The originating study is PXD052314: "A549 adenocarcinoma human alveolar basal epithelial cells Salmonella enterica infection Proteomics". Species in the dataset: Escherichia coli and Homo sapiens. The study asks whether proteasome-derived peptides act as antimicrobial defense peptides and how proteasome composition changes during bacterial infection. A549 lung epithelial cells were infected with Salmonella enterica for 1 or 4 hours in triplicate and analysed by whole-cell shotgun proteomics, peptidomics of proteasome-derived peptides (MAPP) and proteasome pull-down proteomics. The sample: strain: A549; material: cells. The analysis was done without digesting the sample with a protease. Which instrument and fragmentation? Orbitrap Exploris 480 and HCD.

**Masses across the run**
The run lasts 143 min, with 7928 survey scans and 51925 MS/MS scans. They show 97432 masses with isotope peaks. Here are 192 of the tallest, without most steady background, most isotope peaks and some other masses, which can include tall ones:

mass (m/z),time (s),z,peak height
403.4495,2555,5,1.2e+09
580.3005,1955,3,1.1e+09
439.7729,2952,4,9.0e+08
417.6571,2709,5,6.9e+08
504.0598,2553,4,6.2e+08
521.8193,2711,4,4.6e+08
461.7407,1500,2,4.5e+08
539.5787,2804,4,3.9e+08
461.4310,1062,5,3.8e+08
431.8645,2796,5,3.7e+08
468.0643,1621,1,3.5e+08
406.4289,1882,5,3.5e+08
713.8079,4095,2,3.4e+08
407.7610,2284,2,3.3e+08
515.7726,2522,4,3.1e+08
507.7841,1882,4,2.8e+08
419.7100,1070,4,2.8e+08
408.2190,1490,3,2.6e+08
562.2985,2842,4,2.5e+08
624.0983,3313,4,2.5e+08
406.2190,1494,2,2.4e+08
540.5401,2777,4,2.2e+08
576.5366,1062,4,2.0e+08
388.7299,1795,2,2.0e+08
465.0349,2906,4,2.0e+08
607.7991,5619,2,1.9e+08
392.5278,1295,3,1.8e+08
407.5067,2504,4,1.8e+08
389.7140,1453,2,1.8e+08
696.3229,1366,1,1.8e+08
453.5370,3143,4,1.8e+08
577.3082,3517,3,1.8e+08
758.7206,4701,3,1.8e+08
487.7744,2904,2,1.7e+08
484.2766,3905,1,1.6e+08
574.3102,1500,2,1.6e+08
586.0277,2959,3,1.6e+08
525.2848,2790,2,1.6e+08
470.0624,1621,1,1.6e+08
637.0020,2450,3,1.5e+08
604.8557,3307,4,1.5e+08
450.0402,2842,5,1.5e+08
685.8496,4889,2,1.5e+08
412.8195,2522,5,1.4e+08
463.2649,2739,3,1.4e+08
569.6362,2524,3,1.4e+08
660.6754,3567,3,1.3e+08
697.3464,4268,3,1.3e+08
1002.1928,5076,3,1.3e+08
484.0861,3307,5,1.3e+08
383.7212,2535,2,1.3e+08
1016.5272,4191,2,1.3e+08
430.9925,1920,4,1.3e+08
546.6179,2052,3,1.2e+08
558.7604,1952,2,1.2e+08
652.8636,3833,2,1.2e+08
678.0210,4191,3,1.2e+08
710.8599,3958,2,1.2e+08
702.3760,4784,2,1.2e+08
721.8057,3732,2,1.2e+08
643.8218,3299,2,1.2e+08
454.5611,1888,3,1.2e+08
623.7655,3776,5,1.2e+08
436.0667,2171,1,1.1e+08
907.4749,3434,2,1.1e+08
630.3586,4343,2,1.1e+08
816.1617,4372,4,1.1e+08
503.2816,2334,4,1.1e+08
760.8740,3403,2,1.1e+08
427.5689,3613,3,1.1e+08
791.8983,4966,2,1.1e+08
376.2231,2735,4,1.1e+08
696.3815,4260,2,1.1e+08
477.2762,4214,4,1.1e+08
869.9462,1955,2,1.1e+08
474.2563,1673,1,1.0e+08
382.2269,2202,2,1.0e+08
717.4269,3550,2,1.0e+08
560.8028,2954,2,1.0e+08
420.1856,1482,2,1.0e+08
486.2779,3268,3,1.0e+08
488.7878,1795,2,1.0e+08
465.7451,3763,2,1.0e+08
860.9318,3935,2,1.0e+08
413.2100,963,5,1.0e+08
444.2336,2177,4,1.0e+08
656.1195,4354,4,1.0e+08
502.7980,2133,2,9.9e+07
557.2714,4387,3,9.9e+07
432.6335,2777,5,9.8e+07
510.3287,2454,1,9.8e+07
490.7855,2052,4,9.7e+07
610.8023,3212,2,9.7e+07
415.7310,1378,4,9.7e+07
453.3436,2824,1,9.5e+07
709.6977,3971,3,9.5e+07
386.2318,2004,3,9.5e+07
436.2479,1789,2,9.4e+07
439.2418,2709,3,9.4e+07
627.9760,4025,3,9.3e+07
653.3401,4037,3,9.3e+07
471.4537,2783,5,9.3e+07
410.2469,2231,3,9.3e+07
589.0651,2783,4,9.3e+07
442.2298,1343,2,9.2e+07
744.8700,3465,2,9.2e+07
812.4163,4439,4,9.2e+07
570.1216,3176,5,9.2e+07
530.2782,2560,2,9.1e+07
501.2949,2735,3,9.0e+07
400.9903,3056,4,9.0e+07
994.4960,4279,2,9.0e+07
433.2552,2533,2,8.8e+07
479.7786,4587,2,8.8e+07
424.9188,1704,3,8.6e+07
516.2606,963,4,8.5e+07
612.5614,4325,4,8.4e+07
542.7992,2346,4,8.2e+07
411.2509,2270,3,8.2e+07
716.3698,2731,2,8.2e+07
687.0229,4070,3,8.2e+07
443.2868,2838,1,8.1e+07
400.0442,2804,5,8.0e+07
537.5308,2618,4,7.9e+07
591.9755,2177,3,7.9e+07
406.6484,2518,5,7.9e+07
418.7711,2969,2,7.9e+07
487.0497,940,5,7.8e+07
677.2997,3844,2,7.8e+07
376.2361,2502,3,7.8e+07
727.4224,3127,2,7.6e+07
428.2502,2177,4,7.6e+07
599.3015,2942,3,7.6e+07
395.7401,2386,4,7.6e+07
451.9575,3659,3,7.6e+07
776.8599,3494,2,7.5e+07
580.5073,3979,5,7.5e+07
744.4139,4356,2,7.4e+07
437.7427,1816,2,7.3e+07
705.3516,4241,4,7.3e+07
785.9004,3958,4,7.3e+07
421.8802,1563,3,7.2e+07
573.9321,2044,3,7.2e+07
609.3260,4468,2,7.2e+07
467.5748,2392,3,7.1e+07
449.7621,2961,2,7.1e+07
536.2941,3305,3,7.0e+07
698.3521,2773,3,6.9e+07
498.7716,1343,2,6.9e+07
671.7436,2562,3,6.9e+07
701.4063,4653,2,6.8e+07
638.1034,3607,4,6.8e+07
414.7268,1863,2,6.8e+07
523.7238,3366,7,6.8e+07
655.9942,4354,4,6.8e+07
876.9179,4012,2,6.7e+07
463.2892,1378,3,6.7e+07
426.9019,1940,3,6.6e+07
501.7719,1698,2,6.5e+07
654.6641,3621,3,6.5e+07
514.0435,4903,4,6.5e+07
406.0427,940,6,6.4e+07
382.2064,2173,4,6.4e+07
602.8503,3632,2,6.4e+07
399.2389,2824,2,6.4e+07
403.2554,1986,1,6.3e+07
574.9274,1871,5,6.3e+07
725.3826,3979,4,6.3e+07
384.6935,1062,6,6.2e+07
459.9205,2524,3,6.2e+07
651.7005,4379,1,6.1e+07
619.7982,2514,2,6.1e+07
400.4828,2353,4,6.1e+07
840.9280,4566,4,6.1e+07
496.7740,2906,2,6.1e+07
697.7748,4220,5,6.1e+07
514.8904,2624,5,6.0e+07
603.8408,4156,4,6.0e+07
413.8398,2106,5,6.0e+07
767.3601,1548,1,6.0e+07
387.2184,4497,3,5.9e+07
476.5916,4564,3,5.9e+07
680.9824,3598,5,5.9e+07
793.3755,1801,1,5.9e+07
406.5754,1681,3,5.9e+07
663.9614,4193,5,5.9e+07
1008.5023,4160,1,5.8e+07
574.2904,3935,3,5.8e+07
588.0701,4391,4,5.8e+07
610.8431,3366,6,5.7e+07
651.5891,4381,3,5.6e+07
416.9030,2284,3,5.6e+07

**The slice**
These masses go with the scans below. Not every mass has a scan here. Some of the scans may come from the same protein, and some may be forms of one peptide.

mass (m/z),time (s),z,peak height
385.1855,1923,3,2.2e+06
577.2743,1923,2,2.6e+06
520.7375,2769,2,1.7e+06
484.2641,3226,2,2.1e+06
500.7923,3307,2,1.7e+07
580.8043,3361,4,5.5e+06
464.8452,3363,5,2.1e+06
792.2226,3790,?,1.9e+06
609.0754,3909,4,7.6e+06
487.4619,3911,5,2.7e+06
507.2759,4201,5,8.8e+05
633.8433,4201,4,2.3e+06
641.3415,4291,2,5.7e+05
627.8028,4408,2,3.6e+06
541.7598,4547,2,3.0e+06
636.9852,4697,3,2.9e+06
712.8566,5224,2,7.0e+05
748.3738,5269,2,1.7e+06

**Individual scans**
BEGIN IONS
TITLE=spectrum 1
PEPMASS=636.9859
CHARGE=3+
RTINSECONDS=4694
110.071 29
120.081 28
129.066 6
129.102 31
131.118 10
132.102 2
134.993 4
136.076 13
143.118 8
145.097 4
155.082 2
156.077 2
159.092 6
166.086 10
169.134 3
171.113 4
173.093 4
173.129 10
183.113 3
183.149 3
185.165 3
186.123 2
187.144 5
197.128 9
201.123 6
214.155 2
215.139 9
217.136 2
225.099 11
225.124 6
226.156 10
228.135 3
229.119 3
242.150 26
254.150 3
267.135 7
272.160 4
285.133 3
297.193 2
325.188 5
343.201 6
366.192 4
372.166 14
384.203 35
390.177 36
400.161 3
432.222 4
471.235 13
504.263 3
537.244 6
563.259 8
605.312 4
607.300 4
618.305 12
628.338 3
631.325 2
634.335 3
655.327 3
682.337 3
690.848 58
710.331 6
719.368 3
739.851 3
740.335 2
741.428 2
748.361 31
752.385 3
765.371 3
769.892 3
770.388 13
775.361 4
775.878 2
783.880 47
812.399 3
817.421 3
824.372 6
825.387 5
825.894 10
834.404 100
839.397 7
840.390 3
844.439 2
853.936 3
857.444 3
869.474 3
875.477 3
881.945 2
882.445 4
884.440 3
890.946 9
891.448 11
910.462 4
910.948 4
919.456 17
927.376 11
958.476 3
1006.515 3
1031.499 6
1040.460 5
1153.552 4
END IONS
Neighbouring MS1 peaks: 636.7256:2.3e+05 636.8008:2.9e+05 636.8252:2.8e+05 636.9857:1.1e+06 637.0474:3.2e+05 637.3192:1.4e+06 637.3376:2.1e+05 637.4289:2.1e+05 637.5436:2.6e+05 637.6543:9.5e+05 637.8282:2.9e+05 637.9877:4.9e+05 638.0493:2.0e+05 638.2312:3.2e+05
Assigned peaks:
y_14 2+	834.404
y_11 2+	690.848
y_13 2+	783.880
y_12 2+	748.361
imm. F	120.081
b_3	242.150
y_16 2+	919.456
y_7	927.376
y_15 2+ isotope	891.448
y_14-NH3 2+	825.894
internal LT-H2O	197.128
internal LT	215.139
y_15 2+	890.946
y_4	563.259
internal GL-CO	143.118
b_2	129.066
y_6	824.372
y_5	710.331
b_4	343.201
internal LT-CO	187.144
b_4-H2O	325.188
y_8	1040.460
y_16-H2O 2+	910.462
y_16-NH3 2+	910.948
internal GL	171.113
internal TA-CO	145.097
internal GLT	272.160
y_9	1153.552
y_15-H2O 2+ isotope	882.445
internal TA	173.093
y_13-NH3 2+	775.361
y_3	432.222
y_12-NH3 2+	739.851
internal GLT-H2O	254.150
b_15 2+	817.421
y_11-NH3 2+	682.337
b_9	869.474
y_10 2+	655.327
a_3	214.155
y_15-H2O 2+	881.945
internal TA-H2O	155.082
Peptide call: AGLTADARLLCNFMRQE (very high)

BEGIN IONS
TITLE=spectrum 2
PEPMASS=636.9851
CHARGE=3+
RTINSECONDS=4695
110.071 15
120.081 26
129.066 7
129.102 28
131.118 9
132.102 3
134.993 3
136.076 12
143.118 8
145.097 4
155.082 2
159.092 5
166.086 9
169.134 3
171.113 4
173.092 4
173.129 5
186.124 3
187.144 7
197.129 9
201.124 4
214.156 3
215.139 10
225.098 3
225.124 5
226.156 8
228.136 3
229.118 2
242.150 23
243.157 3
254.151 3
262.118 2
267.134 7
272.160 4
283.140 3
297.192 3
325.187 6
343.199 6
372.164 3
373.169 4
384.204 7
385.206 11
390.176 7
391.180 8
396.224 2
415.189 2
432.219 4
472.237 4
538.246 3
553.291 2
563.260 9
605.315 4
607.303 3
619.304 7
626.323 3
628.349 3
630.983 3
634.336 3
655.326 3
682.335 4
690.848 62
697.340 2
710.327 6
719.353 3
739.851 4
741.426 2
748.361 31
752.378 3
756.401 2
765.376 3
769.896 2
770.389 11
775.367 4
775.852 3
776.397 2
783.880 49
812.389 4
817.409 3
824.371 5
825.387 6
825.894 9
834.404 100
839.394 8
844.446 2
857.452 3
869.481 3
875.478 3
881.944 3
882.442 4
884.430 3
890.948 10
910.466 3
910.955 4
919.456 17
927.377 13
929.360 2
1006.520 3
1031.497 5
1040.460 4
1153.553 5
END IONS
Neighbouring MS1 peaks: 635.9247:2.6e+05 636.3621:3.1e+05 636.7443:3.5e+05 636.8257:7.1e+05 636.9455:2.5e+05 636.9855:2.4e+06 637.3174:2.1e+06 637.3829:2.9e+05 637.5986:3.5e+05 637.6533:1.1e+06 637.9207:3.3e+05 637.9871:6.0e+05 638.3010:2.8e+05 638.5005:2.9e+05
The same precursor as scan 1 and at about the same time. The peaks in common include that scan's y_9, y_10 2+, y_11 2+, y_12 2+, y_13 2+, y_14 2+, y_15 2+ and y_16 2+.
Assigned peaks:
y_14 2+	834.404
y_11 2+	690.848
y_13 2+	783.880
y_12 2+	748.361
imm. F	120.081
b_3	242.150
y_16 2+	919.456
y_7	927.377
internal LT	215.139
y_15 2+	890.948
internal LT-H2O	197.129
y_4	563.260
y_14-NH3 2+	825.894
internal GL-CO	143.118
internal LT-CO	187.144
b_2	129.066
b_4	343.199
y_5	710.327
b_4-H2O	325.187
y_6	824.371
y_9	1153.553
y_13-NH3 2+	775.367
y_3	432.219
internal TA-CO	145.097
y_8	1040.460
internal GLT	272.160
y_15-H2O 2+ isotope	882.442
y_11-NH3 2+	682.335
internal GL	171.113
y_12-NH3 2+	739.851
internal TA	173.092
internal GLT-H2O	254.151
y_15-H2O 2+	881.944
b_9	869.481
a_3	214.156
y_10 2+	655.326
parent-H2O 3+	630.983
b_5-H2O	396.224
internal NF	262.118
internal TA-H2O	155.082
y_3-NH3	415.189
b_8	756.401
Peptide call: AGLTADARLLCNFMRQE (very high)

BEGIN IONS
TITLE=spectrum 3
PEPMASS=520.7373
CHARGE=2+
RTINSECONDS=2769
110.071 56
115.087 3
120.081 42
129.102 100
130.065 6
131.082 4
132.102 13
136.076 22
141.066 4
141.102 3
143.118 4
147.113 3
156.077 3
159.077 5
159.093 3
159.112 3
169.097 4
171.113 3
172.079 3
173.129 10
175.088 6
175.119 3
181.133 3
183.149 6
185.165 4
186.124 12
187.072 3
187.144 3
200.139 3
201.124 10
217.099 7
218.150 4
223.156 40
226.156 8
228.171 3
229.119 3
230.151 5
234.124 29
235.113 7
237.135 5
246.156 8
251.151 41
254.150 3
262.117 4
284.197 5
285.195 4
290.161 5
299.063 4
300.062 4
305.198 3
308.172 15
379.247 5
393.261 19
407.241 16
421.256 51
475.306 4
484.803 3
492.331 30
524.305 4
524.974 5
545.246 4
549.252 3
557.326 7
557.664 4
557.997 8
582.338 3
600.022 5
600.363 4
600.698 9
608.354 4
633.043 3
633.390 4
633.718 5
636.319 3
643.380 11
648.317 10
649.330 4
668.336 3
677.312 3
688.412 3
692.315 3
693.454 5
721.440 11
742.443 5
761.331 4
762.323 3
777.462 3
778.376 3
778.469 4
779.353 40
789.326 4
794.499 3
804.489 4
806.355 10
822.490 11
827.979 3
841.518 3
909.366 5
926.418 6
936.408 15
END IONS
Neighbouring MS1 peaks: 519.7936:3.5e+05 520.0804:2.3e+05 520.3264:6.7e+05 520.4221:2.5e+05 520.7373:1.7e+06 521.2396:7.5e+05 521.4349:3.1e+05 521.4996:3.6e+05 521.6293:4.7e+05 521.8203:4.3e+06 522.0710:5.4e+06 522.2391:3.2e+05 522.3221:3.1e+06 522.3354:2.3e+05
Assigned peaks:
imm. F	120.081
y_6	779.353
a_2	234.124
y_1	132.102
y_5	648.317
b_6	806.355
y_2	235.113
y_2-H2O	217.099
y_7	926.418
b_7	909.366
b_2	262.117
b_6-NH3	789.326
y_6-H2O	761.331
y_6-NH3	762.323
b_4	549.252
b_5	677.312
Peptide call: NFMRQECL (very high)

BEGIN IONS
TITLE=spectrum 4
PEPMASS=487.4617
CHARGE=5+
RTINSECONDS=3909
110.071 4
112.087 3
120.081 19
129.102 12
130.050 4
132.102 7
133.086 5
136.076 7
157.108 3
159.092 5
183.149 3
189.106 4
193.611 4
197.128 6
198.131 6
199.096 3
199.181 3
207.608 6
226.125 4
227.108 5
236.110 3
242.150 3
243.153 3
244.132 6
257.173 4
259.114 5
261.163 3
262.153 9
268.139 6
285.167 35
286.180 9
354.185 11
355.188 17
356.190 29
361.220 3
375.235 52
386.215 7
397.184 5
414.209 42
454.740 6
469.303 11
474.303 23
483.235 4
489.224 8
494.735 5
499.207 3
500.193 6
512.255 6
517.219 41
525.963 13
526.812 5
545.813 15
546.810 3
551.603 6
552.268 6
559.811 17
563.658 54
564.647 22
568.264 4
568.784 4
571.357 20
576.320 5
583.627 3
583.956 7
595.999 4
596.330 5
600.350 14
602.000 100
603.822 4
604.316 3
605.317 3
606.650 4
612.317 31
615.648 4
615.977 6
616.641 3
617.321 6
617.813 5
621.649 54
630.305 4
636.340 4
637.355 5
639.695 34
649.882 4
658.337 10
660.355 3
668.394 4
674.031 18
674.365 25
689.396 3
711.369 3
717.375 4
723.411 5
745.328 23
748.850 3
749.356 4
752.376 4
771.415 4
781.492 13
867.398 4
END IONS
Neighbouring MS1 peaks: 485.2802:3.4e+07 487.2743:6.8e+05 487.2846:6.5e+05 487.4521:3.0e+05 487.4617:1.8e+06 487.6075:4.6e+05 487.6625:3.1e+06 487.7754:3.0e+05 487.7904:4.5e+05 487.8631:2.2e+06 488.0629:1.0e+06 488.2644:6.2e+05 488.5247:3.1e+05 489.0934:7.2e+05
Assigned peaks:
y_15 3+	602.000
y_14 3+	563.658
b_15 3+	621.649
y_3	375.235
b_3	414.209
b_4	517.219
b_2	285.167
y_16 3+	639.695
y_17 3+ isotope	674.365
y_4	474.303
b_6	745.328
y_5	571.357
imm. F	120.081
y_17 3+	674.031
y_10 2+	600.350
y_7	781.492
y_8 2+	469.303
y_5 2+	286.180
a_4	489.224
y_1	132.102
b_14 3+	583.956
a_3	386.215
b_4-NH3	500.193
b_2-NH3	268.139
internal PV	197.128
b_13 3+	551.603
b_3 2+	207.608
b_4 2+	259.114
y_9 2+	526.812
b_3-NH3	397.184
b_8 2+	494.735
y_12 2+	723.411
b_5	630.305
y_11 2+	649.882
b_12 2+ isotope	749.356
a_2	257.173
b_9 2+	568.264
imm. R-NH3	112.087
b_4-H2O	499.207
b_3-NH3 2+	199.096
b_12 2+	748.850
Peptide call: RQECLDSRFVFDRPLPVSRL (very high)

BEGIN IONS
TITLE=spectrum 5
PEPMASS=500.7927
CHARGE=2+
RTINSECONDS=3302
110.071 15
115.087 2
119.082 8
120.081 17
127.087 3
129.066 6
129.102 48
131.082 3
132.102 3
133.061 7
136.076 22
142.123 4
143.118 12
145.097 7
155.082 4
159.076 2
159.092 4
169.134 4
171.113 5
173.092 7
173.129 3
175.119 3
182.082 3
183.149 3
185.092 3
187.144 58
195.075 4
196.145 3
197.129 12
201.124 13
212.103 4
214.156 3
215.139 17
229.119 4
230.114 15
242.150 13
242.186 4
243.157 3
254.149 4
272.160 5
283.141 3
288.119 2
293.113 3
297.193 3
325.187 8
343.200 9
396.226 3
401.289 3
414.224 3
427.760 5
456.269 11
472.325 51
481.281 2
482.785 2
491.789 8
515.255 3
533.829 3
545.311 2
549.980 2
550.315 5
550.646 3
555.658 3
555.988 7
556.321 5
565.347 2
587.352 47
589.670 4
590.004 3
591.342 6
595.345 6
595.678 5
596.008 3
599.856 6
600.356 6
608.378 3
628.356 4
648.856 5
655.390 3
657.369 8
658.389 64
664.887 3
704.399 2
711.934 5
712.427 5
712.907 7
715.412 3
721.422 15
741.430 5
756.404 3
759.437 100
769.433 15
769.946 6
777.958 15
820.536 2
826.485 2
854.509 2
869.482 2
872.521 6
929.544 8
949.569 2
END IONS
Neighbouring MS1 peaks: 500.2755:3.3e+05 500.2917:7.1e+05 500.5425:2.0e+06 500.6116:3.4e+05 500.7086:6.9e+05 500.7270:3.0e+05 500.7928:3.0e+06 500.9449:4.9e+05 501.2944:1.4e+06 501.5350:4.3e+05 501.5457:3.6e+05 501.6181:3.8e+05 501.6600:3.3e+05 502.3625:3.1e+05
Compared with scan 2, this peptide measures about 908.36 Da lighter. Recurring here: that scan's b_2, b_3, b_4, b_8 and b_9. Moved by the same mass: scan 2's y_8 to 132.102 (y_1 here).
Assigned peaks:
y_7	759.437
y_6	658.389
internal LT-CO	187.144
y_4	472.325
y_5	587.352
internal LT	215.139
b_3	242.150
internal GL-CO	143.118
internal LT-H2O	197.129
y_9-H2O 2+	456.269
b_4	343.200
b_4-H2O	325.187
parent-H2O 2+	491.789
y_9	929.544
internal TA-CO	145.097
internal TA	173.092
b_2	129.066
y_8	872.521
internal GLT	272.160
internal GL	171.113
y_8-H2O 2+	427.760
y_7-H2O	741.430
internal GLT-H2O	254.149
internal TA-H2O	155.082
y_1	132.102
a_3	214.156
b_8	756.404
y_3	401.289
b_5-H2O	396.226
y_8-H2O	854.509
internal TAD	288.119
b_9	869.482
Peptide call: AGLTADARLL (very high)

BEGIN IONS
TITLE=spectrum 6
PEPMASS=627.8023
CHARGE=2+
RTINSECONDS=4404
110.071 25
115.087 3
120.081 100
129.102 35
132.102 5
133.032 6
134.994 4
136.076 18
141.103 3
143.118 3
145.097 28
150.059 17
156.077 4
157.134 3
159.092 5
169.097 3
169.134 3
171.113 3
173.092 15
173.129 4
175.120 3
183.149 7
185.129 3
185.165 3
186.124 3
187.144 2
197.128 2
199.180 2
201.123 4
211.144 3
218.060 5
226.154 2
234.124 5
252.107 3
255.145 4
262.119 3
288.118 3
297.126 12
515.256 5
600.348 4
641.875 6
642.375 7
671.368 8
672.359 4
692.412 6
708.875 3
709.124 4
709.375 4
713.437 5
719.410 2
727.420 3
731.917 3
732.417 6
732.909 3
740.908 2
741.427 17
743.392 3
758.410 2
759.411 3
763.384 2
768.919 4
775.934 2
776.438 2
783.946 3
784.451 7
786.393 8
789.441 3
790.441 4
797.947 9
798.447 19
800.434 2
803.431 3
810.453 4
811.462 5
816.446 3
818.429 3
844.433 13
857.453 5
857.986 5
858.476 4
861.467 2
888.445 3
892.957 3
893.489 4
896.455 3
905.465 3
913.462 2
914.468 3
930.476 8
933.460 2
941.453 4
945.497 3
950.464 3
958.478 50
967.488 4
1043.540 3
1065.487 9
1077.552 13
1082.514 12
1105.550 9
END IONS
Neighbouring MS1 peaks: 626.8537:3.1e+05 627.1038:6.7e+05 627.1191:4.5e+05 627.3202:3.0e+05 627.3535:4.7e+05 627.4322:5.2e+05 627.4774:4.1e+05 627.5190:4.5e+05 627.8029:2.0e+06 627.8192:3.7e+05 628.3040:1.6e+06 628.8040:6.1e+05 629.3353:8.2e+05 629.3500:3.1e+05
Assigned peaks:
imm. F	120.081
b_9	958.478
a_2	145.097
y_1	150.059
b_7	741.427
b_2	173.092
a_10	1077.552
b_8	844.433
y_9	1082.514
y_2	297.126
y_9-NH3	1065.487
b_10	1105.550
internal NF-CO	234.124
internal CN	218.060
b_5	515.256
y_8	967.488
b_9-NH3	941.453
y_7	896.455
a_8	816.446
b_3	288.118
y_8-NH3	950.464
internal NF	262.119
Peptide call: TADARLLCNFM (very high)

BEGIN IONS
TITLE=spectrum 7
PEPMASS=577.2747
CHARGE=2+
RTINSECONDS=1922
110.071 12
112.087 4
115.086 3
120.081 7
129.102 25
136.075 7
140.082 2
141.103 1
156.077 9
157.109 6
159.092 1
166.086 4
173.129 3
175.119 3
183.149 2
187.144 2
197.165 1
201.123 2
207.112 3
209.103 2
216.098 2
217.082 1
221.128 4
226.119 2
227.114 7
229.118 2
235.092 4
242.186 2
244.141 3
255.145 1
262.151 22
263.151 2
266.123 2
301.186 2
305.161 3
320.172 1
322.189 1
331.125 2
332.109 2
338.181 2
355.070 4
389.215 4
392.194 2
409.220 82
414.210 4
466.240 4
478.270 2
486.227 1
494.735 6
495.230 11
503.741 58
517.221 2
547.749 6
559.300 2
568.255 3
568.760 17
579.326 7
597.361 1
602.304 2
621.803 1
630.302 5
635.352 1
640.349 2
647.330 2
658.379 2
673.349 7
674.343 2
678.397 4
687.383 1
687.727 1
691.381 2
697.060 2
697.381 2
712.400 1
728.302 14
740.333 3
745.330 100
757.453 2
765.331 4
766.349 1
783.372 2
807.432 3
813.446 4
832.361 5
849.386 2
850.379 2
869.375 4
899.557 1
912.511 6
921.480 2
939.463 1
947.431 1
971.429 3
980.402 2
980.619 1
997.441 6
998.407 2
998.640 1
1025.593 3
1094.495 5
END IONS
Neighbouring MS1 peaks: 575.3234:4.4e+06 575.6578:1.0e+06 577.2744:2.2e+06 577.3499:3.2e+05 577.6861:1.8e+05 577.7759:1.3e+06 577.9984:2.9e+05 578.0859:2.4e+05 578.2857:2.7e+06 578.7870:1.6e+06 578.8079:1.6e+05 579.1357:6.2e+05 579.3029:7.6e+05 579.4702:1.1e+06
Against scan 4, the neutral mass is about 1279.74 Da lighter. Shared peaks include that scan's b_3, b_4, b_5, b_6 and b_8 2+.
Assigned peaks:
b_6	745.330
y_3	409.220
parent-NH3 2+	568.760
b_6-NH3	728.302
imm. F	120.081
b_8 2+	494.735
y_8	997.441
b_5	630.302
b_7	832.361
b_3	414.210
y_7	869.375
y_1	166.086
imm. R-NH3	112.087
internal SR	244.141
y_2-NH3	305.161
b_8-NH3	971.429
y_6	740.333
b_4	517.221
y_3-NH3	392.194
internal LD-CO	201.123
a_5	602.304
internal LD	229.118
y_2	322.189
Peptide call: RQECLDSRF (very high)

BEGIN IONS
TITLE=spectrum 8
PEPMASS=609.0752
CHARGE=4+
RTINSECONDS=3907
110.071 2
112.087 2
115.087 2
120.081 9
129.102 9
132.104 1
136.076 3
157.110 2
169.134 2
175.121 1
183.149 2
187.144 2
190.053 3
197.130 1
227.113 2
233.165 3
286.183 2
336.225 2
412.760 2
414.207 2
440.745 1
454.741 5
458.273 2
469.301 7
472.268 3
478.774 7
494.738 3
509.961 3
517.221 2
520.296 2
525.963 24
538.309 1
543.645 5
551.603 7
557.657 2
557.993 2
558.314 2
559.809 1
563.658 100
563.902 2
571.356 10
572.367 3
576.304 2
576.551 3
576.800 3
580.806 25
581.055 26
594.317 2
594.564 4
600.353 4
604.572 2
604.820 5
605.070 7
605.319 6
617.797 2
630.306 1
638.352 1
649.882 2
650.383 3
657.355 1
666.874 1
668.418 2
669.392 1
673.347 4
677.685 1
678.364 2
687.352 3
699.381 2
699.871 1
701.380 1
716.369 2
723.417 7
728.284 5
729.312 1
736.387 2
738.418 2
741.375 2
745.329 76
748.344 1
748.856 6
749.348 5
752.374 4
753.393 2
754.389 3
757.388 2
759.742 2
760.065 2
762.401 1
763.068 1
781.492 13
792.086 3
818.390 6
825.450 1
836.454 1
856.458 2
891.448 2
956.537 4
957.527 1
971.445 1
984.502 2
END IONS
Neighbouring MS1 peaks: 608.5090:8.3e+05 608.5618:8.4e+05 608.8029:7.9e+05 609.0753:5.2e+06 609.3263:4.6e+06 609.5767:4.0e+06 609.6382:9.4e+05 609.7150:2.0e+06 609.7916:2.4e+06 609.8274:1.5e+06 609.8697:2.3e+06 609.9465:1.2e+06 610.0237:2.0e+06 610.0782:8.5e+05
The same neutral mass as scan 4, at another charge and at about the same time. Shared peaks include that scan's y_5, y_5 2+, y_7, y_8 2+, y_10 2+, y_11 2+, y_12 2+ and y_14 3+.
Assigned peaks:
y_14 3+	563.658
b_6	745.329
y_7	781.492
y_5	571.356
imm. F	120.081
y_8 2+	469.301
b_13 3+	551.603
y_12 2+	723.417
parent-NH3 4+ isotope	605.070
b_12 2+	748.856
b_13-NH3 2+	818.390
parent-NH3 4+ 2nd isotope	605.319
parent-NH3 4+	604.820
y_10 2+	600.353
y_11 2+ isotope	650.383
b_8 2+	494.738
internal PV-CO	169.134
y_11 2+	649.882
b_10 2+	617.797
y_19 3+	759.742
imm. R-NH3	112.087
parent-H2O 4+	604.572
b_3	414.207
b_4	517.221
y_5 2+	286.183
b_8-NH3	971.445
y_1	132.104
internal PV	197.130
b_5	630.306
y_14-NH3 2+	836.454
Peptide call: RQECLDSRFVFDRPLPVSRL (very high)

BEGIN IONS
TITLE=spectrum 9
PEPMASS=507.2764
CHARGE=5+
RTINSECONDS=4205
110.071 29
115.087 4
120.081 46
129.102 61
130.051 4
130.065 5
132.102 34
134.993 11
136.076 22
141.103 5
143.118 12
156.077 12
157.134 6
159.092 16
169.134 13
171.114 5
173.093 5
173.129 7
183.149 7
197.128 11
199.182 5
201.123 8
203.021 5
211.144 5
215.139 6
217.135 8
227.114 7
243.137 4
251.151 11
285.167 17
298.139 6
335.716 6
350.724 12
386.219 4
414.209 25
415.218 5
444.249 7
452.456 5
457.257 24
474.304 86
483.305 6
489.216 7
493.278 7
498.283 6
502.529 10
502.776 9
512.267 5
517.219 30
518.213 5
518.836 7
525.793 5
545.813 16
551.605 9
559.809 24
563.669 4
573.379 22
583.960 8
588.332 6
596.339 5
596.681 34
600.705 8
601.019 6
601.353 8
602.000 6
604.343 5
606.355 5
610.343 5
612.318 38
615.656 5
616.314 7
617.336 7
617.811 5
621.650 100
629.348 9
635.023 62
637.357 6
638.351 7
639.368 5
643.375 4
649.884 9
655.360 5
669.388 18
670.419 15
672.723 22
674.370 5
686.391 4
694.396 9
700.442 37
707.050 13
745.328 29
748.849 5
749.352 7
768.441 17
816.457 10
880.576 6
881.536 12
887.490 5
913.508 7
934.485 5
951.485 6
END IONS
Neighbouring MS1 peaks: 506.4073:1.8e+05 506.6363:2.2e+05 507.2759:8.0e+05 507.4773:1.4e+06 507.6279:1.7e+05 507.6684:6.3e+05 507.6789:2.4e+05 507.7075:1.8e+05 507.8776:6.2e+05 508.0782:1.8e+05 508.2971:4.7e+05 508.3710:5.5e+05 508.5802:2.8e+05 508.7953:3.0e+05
Compared with scan 4, the neutral mass is about 99.07 Da heavier. Shared peaks include scan 4's b_2, b_3, b_4, b_6, b_12 2+, b_13 3+, b_14 3+ and b_15 3+. Shifted by that mass, divided by the ion's charge: that scan's y_3 to 474.304 (y_4 here), y_4 to 573.379 (y_5 here), y_5 to 670.419 (y_6 here), y_5 2+ to 335.716 (y_6 2+ here), y_8 2+ to 518.836 (y_9 2+ here).
Assigned peaks:
b_15 3+	621.650
y_4	474.304
y_16 3+	635.023
imm. F	120.081
y_15 3+	596.681
b_4	517.219
b_6	745.328
b_3	414.209
y_17 3+	672.723
y_5	573.379
b_2	285.167
y_6	670.419
internal PV-CO	169.134
y_18 3+	707.050
internal PV	197.128
y_11 2+	649.884
b_13 3+	551.605
b_14 3+	583.960
internal PL-CO	183.149
y_9 2+	518.836
b_12 2+ isotope	749.352
y_6 2+	335.716
internal PL	211.144
b_12 2+	748.849
a_3	386.219
Peptide call: RQECLDSRFVFDRPLPVSRLV (very high)

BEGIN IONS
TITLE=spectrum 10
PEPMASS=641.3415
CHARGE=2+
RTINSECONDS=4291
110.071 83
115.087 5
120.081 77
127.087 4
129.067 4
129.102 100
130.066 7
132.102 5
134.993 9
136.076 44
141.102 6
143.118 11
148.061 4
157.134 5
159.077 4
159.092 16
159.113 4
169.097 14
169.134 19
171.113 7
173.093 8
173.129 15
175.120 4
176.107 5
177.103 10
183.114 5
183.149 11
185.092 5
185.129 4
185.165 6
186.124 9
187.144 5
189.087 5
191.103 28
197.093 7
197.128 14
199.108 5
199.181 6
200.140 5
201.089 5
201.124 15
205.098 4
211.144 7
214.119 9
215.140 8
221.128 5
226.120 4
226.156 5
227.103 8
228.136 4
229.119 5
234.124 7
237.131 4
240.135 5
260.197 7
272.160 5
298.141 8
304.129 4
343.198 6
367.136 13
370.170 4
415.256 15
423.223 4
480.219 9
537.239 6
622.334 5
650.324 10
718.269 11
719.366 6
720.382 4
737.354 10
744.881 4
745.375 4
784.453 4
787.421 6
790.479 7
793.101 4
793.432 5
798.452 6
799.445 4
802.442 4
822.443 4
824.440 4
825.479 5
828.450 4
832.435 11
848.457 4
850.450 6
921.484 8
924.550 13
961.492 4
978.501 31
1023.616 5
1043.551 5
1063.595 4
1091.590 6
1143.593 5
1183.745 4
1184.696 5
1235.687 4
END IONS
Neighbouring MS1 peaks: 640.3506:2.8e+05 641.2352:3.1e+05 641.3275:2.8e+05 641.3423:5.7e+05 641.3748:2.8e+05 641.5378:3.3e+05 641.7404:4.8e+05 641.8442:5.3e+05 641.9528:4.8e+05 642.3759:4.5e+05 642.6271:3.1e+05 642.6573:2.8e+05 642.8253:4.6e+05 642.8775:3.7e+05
Assigned peaks:
imm. H	110.071
b_10	978.501
y_2	191.103
b_3	367.136
b_8-H2O	832.435
b_6	650.324
b_7	737.354
b_4	480.219
b_9	921.484
y_2-H2O	173.093
y_4-H2O	343.198
b_5	537.239
b_11	1091.590
b_8	850.450
internal SIA	272.160
a_6	622.334
a_8	822.443
a_11	1063.595
y_9-H2O	784.453
b_10-NH3	961.492
Peptide call: DNHIGISIAGLTA (very high)

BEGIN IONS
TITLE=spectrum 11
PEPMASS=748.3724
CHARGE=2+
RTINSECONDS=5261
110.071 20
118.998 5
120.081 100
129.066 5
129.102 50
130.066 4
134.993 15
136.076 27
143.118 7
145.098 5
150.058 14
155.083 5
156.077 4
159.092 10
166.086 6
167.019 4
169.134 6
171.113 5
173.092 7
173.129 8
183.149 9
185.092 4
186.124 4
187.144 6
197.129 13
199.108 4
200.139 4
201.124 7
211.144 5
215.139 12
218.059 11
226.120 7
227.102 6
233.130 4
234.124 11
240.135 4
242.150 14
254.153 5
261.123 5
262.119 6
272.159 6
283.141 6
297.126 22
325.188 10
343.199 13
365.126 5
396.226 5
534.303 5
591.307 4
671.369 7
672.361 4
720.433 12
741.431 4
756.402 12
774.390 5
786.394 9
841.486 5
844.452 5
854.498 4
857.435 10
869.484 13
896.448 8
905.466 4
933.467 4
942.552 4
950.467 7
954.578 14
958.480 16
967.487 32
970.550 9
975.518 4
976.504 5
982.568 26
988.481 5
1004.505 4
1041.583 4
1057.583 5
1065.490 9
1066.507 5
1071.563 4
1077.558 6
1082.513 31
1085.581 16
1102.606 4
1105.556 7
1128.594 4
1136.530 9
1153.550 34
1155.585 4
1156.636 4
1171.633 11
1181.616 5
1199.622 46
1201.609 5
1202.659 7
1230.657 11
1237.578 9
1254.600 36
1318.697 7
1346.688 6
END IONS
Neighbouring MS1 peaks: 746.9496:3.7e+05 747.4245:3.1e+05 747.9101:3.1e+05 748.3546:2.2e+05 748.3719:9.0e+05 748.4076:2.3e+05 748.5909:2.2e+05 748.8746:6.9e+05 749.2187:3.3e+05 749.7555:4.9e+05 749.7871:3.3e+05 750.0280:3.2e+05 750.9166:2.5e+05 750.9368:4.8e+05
Against scan 6, this peptide measures about 241.14 Da heavier. The peaks in common include scan 6's y_1, y_2, y_7, y_8 and y_9. Moved by the same mass: scan 6's b_5 to 756.402 (b_8 here), b_7 to 982.568 (b_10 here), b_8 to 1085.581 (b_11 here), b_9 to 1199.622 (b_12 here), b_10 to 1346.688 (b_13 here).
Assigned peaks:
imm. F	120.081
b_12	1199.622
y_11	1254.600
y_10	1153.550
y_8	967.487
y_9	1082.513
b_10	982.568
y_2	297.126
b_11	1085.581
b_3	242.150
y_1	150.058
a_10	954.578
internal LT-H2O	197.129
b_9	869.484
b_4	343.199
b_8	756.402
internal LT	215.139
internal CN	218.059
internal NF-CO	234.124
a_12	1171.633
b_4-H2O	325.188
y_9-NH3	1065.490
y_11-NH3	1237.578
y_10-NH3	1136.530
y_7	896.448
y_8-NH3	950.467
a_13	1318.697
internal GL-CO	143.118
internal TA	173.092
internal GLT	272.159
internal NF	262.119
internal LT-CO	187.144
b_13	1346.688
internal GL	171.113
internal CNF	365.126
b_2	129.066
internal TA-H2O	155.083
b_5-H2O	396.226
a_11	1057.583
b_12-H2O	1181.616
a_9	841.486
internal TA-CO	145.098
b_12-H2O 2+	591.307
Peptide call: AGLTADARLLCNFM (very high)

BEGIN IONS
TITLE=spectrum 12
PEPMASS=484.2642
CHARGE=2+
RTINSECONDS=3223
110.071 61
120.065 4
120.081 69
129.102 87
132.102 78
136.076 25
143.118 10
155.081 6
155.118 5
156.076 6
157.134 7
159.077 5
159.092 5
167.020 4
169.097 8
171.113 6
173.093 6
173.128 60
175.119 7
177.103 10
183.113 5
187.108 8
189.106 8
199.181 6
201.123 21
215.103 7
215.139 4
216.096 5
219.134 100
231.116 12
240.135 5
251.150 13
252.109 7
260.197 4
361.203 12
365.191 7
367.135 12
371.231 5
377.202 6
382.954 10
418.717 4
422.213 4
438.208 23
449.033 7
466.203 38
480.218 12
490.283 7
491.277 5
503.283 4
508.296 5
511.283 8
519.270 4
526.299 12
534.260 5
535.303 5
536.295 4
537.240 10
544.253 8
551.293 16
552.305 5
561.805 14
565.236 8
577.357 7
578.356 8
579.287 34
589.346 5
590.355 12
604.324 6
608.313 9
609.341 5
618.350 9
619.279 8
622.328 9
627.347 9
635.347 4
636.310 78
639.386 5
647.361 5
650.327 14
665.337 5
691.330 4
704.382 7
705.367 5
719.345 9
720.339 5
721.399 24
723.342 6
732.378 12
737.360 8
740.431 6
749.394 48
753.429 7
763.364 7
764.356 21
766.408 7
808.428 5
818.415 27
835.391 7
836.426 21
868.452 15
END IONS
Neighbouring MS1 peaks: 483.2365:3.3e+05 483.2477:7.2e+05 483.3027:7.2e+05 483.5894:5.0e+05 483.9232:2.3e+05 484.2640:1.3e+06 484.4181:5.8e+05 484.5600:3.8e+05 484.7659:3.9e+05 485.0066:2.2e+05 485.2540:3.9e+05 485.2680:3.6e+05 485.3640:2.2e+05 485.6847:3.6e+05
Assigned peaks:
y_2	219.134
b_6	636.310
y_1	132.102
imm. H	110.071
b_7	749.394
b_4	466.203
b_5	579.287
b_8-H2O	818.415
a_7	721.399
a_4	438.208
y_2-H2O	201.123
b_8	836.426
a_5	551.293
y_8	868.452
internal HI	251.150
internal DNHI	480.218
internal DNH	367.135
internal IG-CO	143.118
a_6	608.313
a_2	187.108
b_6-NH3	619.279
internal NH	252.109
y_7	753.429
b_2	215.103
internal NHI	365.191
internal IG	171.113
y_6	639.386
y_4-H2O	371.231
a_8	808.428
b_8 2+	418.717
internal NHIG	422.213
Peptide call: VDNHIGISI (very high)

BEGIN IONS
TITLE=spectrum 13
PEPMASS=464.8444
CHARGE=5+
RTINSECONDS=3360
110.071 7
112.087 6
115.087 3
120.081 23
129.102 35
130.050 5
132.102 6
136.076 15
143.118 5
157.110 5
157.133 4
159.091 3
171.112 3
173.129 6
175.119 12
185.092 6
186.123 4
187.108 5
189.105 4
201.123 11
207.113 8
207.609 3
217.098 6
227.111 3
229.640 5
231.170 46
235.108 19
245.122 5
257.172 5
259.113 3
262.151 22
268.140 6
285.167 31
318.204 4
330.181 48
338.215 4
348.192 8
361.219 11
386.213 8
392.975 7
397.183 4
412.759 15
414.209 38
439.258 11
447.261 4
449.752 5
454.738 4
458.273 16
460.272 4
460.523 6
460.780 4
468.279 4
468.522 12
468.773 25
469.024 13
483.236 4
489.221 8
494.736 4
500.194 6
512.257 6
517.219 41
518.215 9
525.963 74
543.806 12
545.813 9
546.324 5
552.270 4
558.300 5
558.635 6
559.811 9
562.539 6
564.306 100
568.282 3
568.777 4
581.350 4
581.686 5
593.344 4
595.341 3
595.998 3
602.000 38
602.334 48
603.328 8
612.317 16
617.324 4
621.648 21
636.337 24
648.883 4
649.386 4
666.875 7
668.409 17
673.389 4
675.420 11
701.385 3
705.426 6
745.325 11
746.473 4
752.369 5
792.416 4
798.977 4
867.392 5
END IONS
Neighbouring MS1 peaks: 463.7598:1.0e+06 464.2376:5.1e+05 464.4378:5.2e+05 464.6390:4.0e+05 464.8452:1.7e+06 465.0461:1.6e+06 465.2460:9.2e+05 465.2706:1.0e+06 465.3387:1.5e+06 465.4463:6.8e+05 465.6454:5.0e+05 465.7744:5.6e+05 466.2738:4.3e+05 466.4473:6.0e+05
Compared with scan 8, this peptide measures about 113.09 Da lighter. The peaks in common include scan 8's b_3, b_4, b_6 and b_8 2+. Moved by the same mass, divided by the ion's charge: that scan's y_5 to 458.273 (y_4 here), y_5 2+ to 229.640 (y_4 2+ here), y_7 to 668.409 (y_6 here), y_8 2+ to 412.759 (y_7 2+ here), y_10 2+ to 543.806 (y_9 2+ here).
Assigned peaks:
y_14 3+	564.306
y_13 3+	525.963
y_15 3+ isotope	602.334
b_4	517.219
y_15 3+	602.000
b_3	414.209
b_2	285.167
y_16 3+	636.337
imm. F	120.081
y_2	262.151
b_15 3+	621.648
y_6	668.409
y_4	458.273
y_7 2+	412.759
y_1	175.119
y_9 2+	543.806
y_3	361.219
b_6	745.325
a_4	489.221
a_3	386.213
y_11 2+	666.875
internal CL	217.098
b_2-NH3	268.140
imm. R-NH3	112.087
b_4-NH3	500.194
y_4 2+	229.640
y_1-H2O	157.110
internal VS	187.108
a_2	257.172
y_2-NH3	245.122
internal CL-CO	189.105
b_3-NH3	397.183
y_10 2+	593.344
b_8 2+	494.736
b_3 2+	207.609
b_4 2+	259.113
Peptide call: RQECLDSRFVFDRPLPVSR (very high)

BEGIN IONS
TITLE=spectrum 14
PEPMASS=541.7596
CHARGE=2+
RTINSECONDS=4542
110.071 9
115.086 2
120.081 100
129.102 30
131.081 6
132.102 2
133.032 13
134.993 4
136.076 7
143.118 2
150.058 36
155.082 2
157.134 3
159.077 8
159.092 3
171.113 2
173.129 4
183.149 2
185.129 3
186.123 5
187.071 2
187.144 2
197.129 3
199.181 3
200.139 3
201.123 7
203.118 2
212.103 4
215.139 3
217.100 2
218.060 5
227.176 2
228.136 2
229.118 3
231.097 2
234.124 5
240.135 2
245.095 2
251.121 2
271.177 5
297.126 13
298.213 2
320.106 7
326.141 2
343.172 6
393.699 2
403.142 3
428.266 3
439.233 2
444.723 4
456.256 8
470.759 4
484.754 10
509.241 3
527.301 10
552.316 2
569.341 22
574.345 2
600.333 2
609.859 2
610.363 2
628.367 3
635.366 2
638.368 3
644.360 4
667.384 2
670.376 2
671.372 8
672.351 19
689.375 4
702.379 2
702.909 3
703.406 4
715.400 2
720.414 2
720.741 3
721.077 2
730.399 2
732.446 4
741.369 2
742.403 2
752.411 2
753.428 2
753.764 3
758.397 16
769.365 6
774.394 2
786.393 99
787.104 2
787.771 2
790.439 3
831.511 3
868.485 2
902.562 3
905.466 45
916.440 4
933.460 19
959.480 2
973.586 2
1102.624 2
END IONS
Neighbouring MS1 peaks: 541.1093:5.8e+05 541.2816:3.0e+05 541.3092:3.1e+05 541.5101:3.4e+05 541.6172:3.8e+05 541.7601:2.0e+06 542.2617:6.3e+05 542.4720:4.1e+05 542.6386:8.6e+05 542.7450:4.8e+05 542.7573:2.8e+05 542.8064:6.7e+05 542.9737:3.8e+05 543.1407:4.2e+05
Compared with scan 6, the neutral mass is about 172.09 Da lighter. The peaks in common include scan 6's y_1 and y_2. Shifted by that mass: scan 6's b_5 to 343.172 (b_3 here), b_7 to 569.341 (b_5 here), b_8 to 672.351 (b_6 here), b_9 to 786.393 (b_7 here), b_10 to 933.460 (b_8 here).
Assigned peaks:
imm. F	120.081
b_7	786.393
a_8	905.466
y_1	150.058
b_5	569.341
b_6	672.351
b_8	933.460
a_7	758.397
y_2	297.126
b_4	456.256
a_2	159.077
b_3	343.172
b_7-NH3	769.365
internal CN	218.060
b_8-NH3	916.440
internal LL-CO	199.181
b_2	187.071
internal LC	217.100
b_5-NH3	552.316
b_4-NH3	439.233
internal LL	227.176
b_7 2+	393.699
Peptide call: DARLLCNFM (very high)

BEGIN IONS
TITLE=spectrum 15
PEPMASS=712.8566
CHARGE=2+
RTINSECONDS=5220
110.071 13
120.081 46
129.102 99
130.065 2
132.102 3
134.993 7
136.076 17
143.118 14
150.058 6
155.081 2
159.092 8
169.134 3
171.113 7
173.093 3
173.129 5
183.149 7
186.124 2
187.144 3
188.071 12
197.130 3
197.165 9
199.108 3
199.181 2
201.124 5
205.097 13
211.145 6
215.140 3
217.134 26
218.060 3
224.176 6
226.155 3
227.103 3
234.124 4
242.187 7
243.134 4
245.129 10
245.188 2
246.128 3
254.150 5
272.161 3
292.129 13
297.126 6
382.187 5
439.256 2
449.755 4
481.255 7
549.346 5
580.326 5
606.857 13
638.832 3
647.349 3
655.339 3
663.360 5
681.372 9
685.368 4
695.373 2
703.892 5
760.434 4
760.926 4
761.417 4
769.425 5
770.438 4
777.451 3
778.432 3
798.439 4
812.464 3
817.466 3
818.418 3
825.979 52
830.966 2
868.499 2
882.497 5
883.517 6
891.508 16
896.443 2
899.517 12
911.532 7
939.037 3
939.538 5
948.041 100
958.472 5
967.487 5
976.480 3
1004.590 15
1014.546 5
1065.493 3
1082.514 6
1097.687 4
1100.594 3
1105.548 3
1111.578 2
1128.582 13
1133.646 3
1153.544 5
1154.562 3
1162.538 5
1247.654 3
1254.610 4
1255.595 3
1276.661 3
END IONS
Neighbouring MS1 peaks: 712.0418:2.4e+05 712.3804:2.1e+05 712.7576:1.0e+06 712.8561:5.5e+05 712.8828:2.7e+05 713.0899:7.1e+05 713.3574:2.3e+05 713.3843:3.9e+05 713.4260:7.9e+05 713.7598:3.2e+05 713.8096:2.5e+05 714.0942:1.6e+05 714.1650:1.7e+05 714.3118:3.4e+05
Compared with scan 11, this peptide measures about 71.03 Da lighter. The peaks in common include that scan's y_1, y_2, y_7, y_8, y_9, y_10 and y_11. Moved by the same mass: scan 11's b_3 to 171.113 (b_2 here), b_4 to 272.161 (b_3 here), b_8 to 685.368 (b_7 here), b_9 to 798.439 (b_8 here), b_10 to 911.532 (b_9 here).
Assigned peaks:
imm. F	120.081
a_2	143.118
b_11	1128.582
b_2	171.113
b_9	911.532
y_2	297.126
y_9	1082.514
y_1	150.058
b_10	1014.546
y_8	967.487
b_3-H2O	254.150
y_10	1153.544
b_8	798.439
b_7	685.368
y_11	1254.610
a_11	1100.594
b_3	272.161
y_9-NH3	1065.493
b_11-NH3	1111.578
y_7	896.443
Peptide call: GLTADARLLCNFM (very high)

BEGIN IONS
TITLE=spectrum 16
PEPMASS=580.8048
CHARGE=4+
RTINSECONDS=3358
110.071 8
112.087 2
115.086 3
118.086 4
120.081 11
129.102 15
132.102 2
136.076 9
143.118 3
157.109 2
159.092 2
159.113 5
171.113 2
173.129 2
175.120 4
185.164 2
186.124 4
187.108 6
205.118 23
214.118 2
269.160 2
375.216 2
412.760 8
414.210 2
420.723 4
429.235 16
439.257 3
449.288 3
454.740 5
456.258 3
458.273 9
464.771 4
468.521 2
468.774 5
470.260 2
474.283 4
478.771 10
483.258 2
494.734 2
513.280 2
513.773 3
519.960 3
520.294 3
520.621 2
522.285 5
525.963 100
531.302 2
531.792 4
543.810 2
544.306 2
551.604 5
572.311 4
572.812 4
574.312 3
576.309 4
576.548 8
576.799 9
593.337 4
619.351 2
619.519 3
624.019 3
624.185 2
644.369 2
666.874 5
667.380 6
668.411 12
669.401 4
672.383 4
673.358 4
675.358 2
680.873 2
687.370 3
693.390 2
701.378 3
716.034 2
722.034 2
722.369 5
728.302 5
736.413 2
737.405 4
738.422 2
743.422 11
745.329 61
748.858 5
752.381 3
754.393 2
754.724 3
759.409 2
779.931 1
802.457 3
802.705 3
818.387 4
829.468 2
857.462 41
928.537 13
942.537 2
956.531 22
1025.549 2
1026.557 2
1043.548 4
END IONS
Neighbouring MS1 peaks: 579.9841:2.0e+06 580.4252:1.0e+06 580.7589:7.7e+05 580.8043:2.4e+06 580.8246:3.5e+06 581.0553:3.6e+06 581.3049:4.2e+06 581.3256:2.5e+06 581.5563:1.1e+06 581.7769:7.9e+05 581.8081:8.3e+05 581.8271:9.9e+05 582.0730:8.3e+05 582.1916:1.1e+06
The same neutral mass as scan 13, in a different charge state and at about the same time. The peaks in common include that scan's y_1, y_4, y_6, y_7 2+, y_9 2+, y_10 2+, y_11 2+ and y_13 3+.
Assigned peaks:
y_13 3+	525.963
b_6	745.329
y_6	668.411
imm. F	120.081
parent-NH3 4+ isotope	576.799
y_4	458.273
y_7 2+	412.760
parent-NH3 4+	576.548
internal VS	187.108
y_11 2+ isotope	667.380
b_12 2+	748.858
b_6-NH3	728.302
y_11 2+	666.874
internal VS-CO	159.113
b_13 3+	551.604
y_1	175.120
y_10 2+	593.337
parent-H2O 4+	576.309
b_13-NH3 2+	818.387
y_9 2+	543.810
y_12-NH3 2+	736.413
y_18 3+	722.034
b_3	414.210
b_8 2+	494.734
b_18 3+	716.034
y_1-H2O	157.109
imm. R-NH3	112.087
y_13-NH3 2+	779.931
Peptide call: RQECLDSRFVFDRPLPVSR (very high)

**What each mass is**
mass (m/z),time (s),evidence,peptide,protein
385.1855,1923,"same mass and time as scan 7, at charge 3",RQECLDSRF,PSMA1
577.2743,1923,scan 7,RQECLDSRF,PSMA1
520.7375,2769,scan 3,NFMRQECL,PSMA1
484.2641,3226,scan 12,VDNHIGISI,PSMA1
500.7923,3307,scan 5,AGLTADARLL,PSMA1
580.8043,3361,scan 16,RQECLDSRFVFDRPLPVSR,PSMA1
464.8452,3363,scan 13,RQECLDSRFVFDRPLPVSR,PSMA1
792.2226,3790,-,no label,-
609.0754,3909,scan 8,RQECLDSRFVFDRPLPVSRL,PSMA1
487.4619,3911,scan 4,RQECLDSRFVFDRPLPVSRL,PSMA1
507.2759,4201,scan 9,RQECLDSRFVFDRPLPVSRLV,PSMA1
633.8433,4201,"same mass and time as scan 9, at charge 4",RQECLDSRFVFDRPLPVSRLV,PSMA1
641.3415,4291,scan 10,DNHIGISIAGLTA,PSMA1
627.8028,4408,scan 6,TADARLLCNFM,PSMA1
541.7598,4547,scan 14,DARLLCNFM,PSMA1
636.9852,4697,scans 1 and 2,AGLTADARLLCNFMRQE,PSMA1
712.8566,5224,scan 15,GLTADARLLCNFM,PSMA1
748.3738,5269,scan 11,AGLTADARLLCNFM,PSMA1

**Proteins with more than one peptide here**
- Scans 1, 2, 3, 4, 5, 6, 7, 8, 9, 10, 11, 12, 13, 14, 15 and 16: 13 peptides of Proteasome subunit alpha type-1 (PSMA1, P25786). These scans cover residues 66-109 of its 263 residues.